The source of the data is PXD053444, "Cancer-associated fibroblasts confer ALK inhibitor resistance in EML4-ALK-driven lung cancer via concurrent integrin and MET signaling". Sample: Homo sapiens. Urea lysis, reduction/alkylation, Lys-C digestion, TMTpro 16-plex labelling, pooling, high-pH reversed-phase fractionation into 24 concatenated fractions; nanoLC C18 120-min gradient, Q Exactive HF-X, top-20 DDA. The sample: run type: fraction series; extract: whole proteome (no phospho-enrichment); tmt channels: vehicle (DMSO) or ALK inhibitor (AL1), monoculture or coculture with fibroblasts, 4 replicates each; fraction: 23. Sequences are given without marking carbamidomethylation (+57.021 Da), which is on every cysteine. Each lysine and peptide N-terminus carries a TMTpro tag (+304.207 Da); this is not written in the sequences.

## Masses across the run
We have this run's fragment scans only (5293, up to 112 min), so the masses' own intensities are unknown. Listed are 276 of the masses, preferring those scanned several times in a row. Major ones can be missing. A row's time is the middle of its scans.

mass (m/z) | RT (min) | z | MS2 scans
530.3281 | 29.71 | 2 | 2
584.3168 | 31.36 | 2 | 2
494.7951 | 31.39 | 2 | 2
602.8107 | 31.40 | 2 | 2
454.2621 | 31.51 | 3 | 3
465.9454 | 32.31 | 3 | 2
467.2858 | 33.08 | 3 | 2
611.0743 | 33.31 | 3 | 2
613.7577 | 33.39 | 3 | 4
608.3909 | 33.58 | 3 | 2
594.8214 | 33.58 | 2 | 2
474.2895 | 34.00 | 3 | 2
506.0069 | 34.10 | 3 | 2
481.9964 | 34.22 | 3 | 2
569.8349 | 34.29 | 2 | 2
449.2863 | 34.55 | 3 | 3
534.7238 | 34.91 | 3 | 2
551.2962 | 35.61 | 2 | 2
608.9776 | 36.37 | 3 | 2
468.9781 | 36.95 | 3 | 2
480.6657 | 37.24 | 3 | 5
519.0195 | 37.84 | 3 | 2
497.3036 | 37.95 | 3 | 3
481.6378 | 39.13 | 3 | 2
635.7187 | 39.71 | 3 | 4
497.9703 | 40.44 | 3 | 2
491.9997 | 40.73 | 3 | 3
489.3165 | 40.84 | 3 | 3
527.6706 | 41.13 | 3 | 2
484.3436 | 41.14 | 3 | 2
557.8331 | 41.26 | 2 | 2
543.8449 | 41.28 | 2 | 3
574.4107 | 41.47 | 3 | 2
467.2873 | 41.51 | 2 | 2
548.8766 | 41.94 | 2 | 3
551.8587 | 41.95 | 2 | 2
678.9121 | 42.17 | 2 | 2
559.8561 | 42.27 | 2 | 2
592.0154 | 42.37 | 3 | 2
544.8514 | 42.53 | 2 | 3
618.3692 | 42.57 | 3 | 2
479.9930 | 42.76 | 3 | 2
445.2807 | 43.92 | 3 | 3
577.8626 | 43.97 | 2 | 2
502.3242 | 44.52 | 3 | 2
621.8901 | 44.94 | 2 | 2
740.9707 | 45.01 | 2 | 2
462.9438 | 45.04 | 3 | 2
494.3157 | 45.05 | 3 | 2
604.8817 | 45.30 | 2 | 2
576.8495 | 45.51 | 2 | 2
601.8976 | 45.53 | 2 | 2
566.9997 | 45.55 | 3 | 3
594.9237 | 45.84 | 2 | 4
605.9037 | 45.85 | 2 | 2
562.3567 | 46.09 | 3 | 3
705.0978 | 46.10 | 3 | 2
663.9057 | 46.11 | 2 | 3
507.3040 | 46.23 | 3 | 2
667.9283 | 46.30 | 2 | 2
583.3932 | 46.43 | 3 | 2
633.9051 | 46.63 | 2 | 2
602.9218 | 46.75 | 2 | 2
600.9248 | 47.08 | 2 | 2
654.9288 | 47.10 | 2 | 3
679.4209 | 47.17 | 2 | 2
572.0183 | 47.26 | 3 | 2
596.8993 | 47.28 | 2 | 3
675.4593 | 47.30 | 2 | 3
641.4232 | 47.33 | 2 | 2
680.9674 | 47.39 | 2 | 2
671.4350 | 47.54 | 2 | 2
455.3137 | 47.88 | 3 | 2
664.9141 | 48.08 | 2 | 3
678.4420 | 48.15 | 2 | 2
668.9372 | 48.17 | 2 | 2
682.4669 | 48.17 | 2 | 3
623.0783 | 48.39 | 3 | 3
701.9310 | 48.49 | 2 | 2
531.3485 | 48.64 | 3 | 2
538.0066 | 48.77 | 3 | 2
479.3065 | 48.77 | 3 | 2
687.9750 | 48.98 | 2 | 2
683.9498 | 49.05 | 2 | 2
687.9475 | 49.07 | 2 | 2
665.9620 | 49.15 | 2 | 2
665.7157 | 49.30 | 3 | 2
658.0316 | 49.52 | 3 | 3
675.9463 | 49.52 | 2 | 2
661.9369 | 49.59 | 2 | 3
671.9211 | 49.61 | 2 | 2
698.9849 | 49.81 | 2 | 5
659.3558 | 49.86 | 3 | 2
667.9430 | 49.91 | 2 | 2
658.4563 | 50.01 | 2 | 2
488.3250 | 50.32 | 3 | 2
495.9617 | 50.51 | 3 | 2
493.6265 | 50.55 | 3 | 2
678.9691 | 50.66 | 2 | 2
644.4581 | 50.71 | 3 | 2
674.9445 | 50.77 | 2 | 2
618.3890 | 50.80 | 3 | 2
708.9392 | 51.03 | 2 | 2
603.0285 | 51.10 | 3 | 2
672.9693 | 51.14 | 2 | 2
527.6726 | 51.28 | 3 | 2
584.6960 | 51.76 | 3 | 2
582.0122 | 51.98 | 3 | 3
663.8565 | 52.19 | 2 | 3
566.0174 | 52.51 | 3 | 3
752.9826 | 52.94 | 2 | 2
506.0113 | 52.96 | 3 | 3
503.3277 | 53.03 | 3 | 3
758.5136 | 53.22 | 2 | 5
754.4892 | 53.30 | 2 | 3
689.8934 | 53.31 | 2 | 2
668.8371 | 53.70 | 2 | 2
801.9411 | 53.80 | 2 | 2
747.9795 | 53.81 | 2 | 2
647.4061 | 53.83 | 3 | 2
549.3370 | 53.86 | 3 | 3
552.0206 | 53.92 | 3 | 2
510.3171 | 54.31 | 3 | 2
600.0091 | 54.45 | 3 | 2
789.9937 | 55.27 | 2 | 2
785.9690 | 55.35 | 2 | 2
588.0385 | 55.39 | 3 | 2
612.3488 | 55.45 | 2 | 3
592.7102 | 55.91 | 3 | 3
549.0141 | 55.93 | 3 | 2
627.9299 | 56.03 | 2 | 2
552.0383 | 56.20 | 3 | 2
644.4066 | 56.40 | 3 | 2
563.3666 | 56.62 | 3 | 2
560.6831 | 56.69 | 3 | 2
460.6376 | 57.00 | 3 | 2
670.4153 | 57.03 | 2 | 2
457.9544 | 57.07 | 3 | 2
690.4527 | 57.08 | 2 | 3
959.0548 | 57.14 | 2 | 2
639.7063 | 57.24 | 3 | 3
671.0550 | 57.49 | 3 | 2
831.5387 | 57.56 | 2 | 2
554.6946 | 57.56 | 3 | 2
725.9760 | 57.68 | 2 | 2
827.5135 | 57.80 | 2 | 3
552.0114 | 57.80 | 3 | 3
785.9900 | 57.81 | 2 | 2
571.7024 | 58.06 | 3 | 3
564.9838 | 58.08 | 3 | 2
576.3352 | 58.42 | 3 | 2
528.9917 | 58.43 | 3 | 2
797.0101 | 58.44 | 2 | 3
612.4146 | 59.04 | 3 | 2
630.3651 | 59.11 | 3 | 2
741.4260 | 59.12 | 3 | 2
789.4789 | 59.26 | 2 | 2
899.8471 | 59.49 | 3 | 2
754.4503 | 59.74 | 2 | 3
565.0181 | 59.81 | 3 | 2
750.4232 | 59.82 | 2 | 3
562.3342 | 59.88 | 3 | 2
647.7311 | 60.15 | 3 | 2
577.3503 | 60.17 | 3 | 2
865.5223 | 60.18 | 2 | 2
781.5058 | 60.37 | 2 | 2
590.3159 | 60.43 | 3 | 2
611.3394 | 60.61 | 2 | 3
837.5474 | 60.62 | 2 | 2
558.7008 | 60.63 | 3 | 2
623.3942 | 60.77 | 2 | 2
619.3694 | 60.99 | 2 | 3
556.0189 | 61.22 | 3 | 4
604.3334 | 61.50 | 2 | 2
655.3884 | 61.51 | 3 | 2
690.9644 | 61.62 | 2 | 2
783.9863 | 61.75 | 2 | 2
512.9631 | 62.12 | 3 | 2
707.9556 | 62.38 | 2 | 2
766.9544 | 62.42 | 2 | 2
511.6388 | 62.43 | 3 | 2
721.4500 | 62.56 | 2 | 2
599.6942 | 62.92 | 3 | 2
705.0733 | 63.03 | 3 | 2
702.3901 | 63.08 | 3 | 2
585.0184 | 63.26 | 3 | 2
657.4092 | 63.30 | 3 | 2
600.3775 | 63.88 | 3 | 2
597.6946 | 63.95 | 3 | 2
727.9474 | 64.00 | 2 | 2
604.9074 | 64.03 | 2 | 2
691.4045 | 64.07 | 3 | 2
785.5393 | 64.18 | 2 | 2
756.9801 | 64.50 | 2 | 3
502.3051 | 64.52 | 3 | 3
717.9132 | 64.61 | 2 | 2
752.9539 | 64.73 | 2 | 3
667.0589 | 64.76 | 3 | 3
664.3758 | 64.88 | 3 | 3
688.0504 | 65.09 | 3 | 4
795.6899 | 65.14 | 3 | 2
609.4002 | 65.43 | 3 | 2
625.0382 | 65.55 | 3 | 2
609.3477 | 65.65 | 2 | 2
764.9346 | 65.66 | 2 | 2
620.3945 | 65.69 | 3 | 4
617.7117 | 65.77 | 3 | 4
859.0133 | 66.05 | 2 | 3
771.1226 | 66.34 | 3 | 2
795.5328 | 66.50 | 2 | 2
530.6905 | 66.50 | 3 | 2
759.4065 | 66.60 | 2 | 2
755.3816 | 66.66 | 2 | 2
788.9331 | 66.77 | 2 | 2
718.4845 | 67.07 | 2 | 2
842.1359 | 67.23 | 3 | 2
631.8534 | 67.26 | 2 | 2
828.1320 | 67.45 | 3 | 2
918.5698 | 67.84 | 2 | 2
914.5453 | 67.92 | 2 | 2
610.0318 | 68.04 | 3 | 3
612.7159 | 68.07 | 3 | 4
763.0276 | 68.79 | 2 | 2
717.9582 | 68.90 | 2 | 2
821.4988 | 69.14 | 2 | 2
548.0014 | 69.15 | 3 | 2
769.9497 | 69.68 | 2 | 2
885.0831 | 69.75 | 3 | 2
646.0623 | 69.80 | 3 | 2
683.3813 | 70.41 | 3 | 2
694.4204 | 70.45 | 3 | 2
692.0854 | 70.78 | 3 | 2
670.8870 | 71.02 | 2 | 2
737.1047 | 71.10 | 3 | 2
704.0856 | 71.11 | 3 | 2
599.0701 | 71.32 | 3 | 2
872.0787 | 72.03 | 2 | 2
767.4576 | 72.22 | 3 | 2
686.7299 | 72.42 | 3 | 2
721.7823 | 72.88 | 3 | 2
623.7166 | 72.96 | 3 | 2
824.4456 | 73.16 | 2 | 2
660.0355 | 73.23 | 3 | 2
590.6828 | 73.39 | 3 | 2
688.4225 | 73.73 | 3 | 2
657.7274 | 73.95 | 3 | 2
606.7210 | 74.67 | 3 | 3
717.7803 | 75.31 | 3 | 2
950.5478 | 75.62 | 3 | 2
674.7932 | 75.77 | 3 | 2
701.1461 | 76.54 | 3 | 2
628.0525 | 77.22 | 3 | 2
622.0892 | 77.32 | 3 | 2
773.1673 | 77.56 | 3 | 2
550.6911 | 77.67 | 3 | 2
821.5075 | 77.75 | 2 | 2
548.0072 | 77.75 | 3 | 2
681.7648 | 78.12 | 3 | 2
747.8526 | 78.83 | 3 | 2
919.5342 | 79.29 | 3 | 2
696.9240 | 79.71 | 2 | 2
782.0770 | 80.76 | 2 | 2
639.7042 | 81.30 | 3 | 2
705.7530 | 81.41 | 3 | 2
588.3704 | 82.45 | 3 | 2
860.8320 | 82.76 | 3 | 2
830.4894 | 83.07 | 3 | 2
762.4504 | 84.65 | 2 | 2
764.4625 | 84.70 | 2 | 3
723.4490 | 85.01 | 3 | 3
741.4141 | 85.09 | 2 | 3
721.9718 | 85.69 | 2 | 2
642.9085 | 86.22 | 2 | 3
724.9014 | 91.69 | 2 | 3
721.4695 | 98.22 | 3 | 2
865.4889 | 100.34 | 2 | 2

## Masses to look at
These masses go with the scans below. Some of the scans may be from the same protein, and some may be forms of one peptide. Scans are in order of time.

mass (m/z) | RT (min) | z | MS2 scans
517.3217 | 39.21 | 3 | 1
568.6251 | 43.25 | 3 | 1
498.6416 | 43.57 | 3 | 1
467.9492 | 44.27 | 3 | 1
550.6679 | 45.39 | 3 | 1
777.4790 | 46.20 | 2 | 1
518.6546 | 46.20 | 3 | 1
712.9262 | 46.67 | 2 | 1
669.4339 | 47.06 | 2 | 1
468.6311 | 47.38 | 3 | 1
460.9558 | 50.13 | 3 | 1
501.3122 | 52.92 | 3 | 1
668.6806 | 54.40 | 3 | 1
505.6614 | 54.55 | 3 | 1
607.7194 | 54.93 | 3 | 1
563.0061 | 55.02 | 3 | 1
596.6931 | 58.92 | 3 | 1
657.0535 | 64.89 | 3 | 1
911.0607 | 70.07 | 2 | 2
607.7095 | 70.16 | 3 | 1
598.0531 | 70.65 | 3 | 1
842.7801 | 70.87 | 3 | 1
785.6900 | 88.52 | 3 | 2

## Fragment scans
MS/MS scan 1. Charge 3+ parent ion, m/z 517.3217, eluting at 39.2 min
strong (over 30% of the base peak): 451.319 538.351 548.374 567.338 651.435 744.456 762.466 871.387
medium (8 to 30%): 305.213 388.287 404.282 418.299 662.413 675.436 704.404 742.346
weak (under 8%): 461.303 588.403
Interpreted peaks: 451.319 y1, 538.351 y2, 651.435 y3, 418.299 b1, 588.403 b3, 675.436 b4, 762.466 b5, 744.456 b5-H2O, 305.213 tag ion
Top hit: LVASSHISK, 99%

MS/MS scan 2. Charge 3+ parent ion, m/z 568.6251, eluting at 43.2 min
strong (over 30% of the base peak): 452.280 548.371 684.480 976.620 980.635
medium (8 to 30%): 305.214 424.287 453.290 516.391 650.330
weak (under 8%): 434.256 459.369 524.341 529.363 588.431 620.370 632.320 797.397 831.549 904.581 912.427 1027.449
Interpreted peaks: 548.371 y2, 434.256 b1, 650.330 b3, 797.397 b4, 912.427 b5, 1027.449 b6, 632.320 b3-H2O, 305.214 tag ion
Top hit: ESEFDDEPK, 99%

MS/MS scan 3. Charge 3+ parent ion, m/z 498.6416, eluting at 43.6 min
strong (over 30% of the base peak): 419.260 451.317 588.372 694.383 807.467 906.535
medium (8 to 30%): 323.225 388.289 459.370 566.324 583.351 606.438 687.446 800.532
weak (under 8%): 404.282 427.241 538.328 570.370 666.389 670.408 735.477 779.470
Interpreted peaks: 451.317 y1, 588.372 y2, 687.446 y3, 800.532 y4, 538.328 y6++, 419.260 b1, 566.324 b2, 694.383 b3, 807.467 b4, 906.535 b5, 570.370 y2-H2O, 666.389 a3, 779.470 a4
Top hit: NFQIVHK, 99%

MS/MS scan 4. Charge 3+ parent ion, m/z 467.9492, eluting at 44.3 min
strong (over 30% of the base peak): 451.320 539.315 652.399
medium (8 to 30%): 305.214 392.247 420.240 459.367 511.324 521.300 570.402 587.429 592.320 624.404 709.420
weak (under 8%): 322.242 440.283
Interpreted peaks: 451.320 y1, 392.247 b1, 539.315 b2, 652.399 b3, 709.420 b4, 521.300 b2-H2O, 511.324 a2, 624.404 a3, 305.214 tag ion
Top hit: SFIGQNK, 98%

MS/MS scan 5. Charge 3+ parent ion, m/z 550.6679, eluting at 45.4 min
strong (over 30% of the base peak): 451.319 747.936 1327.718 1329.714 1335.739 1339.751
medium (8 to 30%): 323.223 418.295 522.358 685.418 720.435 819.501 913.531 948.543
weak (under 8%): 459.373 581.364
Interpreted peaks: 451.319 y1, 522.358 y2, 685.418 y3, 913.531 y5, 418.295 b1, 581.364 b2, 720.435 b3-NH3, 819.501 b4-NH3, 948.543 b5-NH3
Top hit: LYRVEYAK, 99%

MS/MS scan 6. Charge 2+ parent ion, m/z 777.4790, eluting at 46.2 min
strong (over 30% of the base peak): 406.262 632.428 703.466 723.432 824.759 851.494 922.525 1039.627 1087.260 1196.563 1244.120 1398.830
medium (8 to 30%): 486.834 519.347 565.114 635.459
Interpreted peaks: 723.432 y4, 851.494 y5, 922.525 y6, 406.262 b1, 519.347 b2, 632.428 b3, 703.466 b4
Top hit: TLLAQANSK, 99%

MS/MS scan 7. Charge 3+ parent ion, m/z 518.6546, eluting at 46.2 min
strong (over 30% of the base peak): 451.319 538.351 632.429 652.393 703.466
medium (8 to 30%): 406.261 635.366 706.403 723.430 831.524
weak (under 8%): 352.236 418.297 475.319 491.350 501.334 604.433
The same neutral mass as scan 6, at another charge and at about the same time. Shared peaks include that scan's b1, b3, b4 and y4.
Interpreted peaks: 451.319 y1, 538.351 y2, 652.393 y3, 723.430 y4, 406.261 b1, 632.429 b3, 703.466 b4, 831.524 b5, 635.366 y3-NH3, 706.403 y4-NH3, 501.334 b2-H2O, 491.350 a2, 604.433 a3
Top hit: TLLAQANSK, 99%

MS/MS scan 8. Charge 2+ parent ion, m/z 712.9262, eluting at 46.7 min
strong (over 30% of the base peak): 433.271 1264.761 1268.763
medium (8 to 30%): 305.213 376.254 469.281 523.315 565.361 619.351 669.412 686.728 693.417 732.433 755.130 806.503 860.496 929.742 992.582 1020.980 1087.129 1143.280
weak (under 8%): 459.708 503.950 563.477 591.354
Interpreted peaks: 565.361 y3, 693.417 y4, 806.503 y5, 992.582 y6, 433.271 b1, 619.351 b2, 732.433 b3, 860.496 b4, 591.354 a2, 305.213 tag ion
Top hit: QWIQGGK, 95%

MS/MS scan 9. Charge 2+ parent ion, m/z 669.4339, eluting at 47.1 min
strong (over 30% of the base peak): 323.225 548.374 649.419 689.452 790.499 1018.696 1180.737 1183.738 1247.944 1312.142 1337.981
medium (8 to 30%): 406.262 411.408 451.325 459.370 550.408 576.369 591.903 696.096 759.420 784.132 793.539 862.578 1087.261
Interpreted peaks: 451.325 y1, 548.374 y2, 649.419 y3, 406.262 b1, 576.369 b3, 689.452 b4, 790.499 b5
Top hit: TGLITPK, 98%

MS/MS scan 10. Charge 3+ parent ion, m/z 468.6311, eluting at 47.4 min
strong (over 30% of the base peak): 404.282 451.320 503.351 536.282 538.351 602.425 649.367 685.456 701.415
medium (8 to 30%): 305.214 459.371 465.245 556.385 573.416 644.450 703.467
Interpreted peaks: 451.320 y1, 538.351 y2, 701.415 y3, 404.282 b1, 503.351 b2, 602.425 b3, 703.467 b4, 685.456 b4-H2O, 305.214 tag ion
Top hit: VVVTYSK, 99%

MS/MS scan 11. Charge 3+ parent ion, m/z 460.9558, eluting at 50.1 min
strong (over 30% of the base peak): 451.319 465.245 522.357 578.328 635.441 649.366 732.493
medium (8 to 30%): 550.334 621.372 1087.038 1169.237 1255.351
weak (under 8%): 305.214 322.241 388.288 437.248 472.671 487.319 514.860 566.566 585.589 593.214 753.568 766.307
Interpreted peaks: -
Top hit: no peptide assigned

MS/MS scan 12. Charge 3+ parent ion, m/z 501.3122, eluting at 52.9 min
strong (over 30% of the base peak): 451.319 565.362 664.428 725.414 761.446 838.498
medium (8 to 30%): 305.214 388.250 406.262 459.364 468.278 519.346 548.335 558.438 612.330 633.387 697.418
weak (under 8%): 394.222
Interpreted peaks: 451.319 y1, 565.362 y2, 664.428 y3, 468.278 b1, 612.330 b3, 725.414 b4, 838.498 b5, 548.335 y2-NH3, 697.418 a4, 305.214 tag ion
Top hit: YSGLIVNK, 99%

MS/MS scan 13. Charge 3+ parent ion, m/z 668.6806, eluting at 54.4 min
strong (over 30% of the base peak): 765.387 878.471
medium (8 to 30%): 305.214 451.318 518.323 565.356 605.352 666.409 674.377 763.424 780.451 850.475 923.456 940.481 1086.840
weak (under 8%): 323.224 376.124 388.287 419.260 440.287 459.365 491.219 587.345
Interpreted peaks: 451.318 y1, 565.356 y2, 666.409 y3, 780.451 y4, 940.481 y5, 419.260 b1, 518.323 b2, 605.352 b3, 765.387 b4, 878.471 b5, 763.424 y4-NH3, 923.456 y5-NH3, 587.345 b3-H2O, 850.475 a5, 305.214 tag ion
Top hit: NVSCLWCNTNK, 99%

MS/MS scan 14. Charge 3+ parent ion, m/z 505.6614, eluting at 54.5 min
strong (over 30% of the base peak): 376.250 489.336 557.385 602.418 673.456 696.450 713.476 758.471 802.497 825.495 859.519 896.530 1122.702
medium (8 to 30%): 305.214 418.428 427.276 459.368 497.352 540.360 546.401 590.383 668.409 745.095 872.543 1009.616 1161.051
Interpreted peaks: 557.385 y4, 713.476 y6, 376.250 b1, 489.336 b2, 602.418 b3, 673.456 b4, 802.497 b5, 859.519 b6, 427.276 y3-NH3, 540.360 y4-NH3, 696.450 y6-NH3, 825.495 y7-NH3, 896.530 y8-NH3, 1009.616 y9-NH3, 1122.702 y10-NH3, 305.214 tag ion
Top hit: ALLAEGVILRR, 99%

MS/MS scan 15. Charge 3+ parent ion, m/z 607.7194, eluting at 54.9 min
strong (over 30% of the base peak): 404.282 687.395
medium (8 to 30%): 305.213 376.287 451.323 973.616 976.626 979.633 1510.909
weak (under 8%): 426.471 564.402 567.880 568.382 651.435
Interpreted peaks: 451.323 y1, 564.402 y2, 651.435 y3, 567.880 y7++, 404.282 b1, 687.395 b4, 376.287 a1, 305.213 tag ion, 568.382 y7++ 13C
Top hit: VPADIRLTSIK, 99%

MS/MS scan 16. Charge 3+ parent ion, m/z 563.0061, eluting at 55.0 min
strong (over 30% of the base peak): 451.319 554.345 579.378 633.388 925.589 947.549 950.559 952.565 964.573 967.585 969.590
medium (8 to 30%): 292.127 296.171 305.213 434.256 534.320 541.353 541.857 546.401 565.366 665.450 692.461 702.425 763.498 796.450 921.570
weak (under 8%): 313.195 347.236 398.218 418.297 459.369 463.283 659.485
Interpreted peaks: 451.319 y1, 579.378 y2, 692.461 y3, 763.498 y4, 463.283 b2, 534.320 b3, 633.388 b4, 796.450 b5, 305.213 tag ion
Top hit: ASAVYQALQK, 99%

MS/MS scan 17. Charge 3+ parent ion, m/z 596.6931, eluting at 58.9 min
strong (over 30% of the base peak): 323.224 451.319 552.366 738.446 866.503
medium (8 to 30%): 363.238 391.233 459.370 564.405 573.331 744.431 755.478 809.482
Interpreted peaks: 451.319 y1, 552.366 y2, 738.446 y3, 809.482 y4, 573.331 b3, 866.503 b6, 391.233 int(PPPV)
Top hit: GNPPPVIAWTK, 99%

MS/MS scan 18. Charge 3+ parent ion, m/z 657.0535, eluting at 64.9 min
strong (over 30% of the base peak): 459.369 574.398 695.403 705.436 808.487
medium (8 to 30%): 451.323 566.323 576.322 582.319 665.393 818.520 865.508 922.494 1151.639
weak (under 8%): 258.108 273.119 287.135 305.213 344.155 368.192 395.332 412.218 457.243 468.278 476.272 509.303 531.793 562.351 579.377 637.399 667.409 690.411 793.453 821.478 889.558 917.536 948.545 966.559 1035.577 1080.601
Interpreted peaks: 451.323 y1, 579.377 y2, 821.478 y4, 509.303 b2, 566.323 b3, 665.393 b4, 793.453 b5, 922.494 b6, 1035.577 b7, 562.351 y2-NH3, 690.411 y3-NH3, 917.536 y5-NH3, 637.399 a4, 305.213 tag ion
Top hit: FGGVQELLNQQK, 95%

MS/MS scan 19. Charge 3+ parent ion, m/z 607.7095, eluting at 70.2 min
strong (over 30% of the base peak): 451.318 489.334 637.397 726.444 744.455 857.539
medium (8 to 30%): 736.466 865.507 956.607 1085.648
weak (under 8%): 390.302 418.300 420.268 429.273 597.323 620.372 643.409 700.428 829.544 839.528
Interpreted peaks: 451.318 y1, 637.397 y2, 736.466 y3, 865.507 y4, 418.300 b1, 489.334 b2, 643.409 b4, 744.455 b5, 857.539 b6, 956.607 b7, 1085.648 b8, 620.372 y2-NH3, 726.444 b5-H2O, 839.528 b6-H2O, 390.302 a1, 829.544 a6, 597.323 int(PGTIVE)
Top hit: LAPGTIVEVWK, 99%

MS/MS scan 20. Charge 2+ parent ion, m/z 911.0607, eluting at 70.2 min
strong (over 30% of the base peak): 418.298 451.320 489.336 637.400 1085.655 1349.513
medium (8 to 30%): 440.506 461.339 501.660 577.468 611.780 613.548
Same neutral mass as scan 19, at another charge and at about the same time. The peaks in common include scan 19's b1, b2, b8, y1 and y2.
Interpreted peaks: 451.320 y1, 637.400 y2, 418.298 b1, 489.336 b2, 1085.655 b8, 461.339 a2
Top hit: LAPGTIVEVWK, 99%

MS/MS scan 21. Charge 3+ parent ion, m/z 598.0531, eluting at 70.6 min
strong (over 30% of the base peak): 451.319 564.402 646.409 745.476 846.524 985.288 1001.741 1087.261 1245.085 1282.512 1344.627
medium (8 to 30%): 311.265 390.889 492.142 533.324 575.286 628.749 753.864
Interpreted peaks: 451.319 y1, 564.402 y2, 533.324 b2, 646.409 b3, 745.476 b4, 846.524 b5
Top hit: DLIVTPATILK, 99%

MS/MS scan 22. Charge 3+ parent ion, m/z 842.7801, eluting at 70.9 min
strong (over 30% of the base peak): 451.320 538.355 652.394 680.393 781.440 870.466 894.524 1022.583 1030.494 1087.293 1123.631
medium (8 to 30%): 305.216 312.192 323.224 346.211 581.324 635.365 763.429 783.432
Interpreted peaks: 451.320 y1, 538.355 y2, 652.394 y3, 783.432 y4, 870.466 y5, 1030.494 y6, 581.324 b2, 680.393 b3, 781.440 b4, 894.524 b5, 1022.583 b6, 1123.631 b7, 635.365 y3-NH3, 763.429 b4-H2O, 312.192 int(TPL), 305.216 tag ion
Top hit: FEVTLQTPLYCSMNSK, 99%

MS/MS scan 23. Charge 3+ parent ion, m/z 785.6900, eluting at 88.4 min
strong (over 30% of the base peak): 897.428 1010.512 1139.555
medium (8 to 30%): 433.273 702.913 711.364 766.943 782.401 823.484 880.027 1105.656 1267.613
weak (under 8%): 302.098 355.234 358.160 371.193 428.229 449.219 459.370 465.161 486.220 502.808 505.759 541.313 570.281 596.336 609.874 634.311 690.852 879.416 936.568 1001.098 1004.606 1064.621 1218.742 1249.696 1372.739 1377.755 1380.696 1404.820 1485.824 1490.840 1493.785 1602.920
Interpreted peaks: -
Top hit: no peptide assigned

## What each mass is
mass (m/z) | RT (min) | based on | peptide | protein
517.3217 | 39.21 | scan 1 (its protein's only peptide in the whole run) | LVASSHISK | MYLK (rests on one peptide)
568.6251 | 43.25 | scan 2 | ESEFDDEPK | THRAP3
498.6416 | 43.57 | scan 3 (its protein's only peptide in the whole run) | NFQIVHK | TULP3 (rests on one peptide)
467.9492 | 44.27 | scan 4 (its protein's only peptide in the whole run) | SFIGQNK | RUFY1 (rests on one peptide)
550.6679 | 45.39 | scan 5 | LYRVEYAK | PARP1
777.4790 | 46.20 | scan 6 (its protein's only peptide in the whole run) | TLLAQANSK | LAMB1 (rests on one peptide)
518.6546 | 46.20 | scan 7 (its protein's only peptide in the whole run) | TLLAQANSK | LAMB1 (rests on one peptide)
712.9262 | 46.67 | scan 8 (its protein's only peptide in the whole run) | QWIQGGK | MAN1B1 (rests on one peptide)
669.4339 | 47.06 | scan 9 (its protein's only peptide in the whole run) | TGLITPK | MSH6 (rests on one peptide)
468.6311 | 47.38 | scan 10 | VVVTYSK | IGF2R
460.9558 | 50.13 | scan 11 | unassigned | -
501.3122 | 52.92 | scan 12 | YSGLIVNK | DPP9
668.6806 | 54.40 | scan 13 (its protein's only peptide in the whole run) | NVSCLWCNTNK | PTTG1IP (rests on one peptide)
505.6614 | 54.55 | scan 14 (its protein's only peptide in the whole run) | ALLAEGVILRR | MRPS23 (rests on one peptide)
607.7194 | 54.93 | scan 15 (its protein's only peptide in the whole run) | VPADIRLTSIK | ATP2A2 (rests on one peptide)
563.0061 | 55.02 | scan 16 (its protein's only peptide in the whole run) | ASAVYQALQK | LYPLAL1 (rests on one peptide)
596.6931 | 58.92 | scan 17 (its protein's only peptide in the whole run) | GNPPPVIAWTK | PXDN (rests on one peptide)
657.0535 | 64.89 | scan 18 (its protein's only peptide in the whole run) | FGGVQELLNQQK | OARD1 (rests on one peptide)
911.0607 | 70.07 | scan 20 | LAPGTIVEVWK | HEXB
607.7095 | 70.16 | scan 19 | LAPGTIVEVWK | HEXB
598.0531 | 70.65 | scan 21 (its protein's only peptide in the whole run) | DLIVTPATILK | BCAT1 (rests on one peptide)
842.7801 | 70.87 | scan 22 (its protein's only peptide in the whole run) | FEVTLQTPLYCSMNSK | CD109 (rests on one peptide)
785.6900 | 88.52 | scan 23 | unassigned | -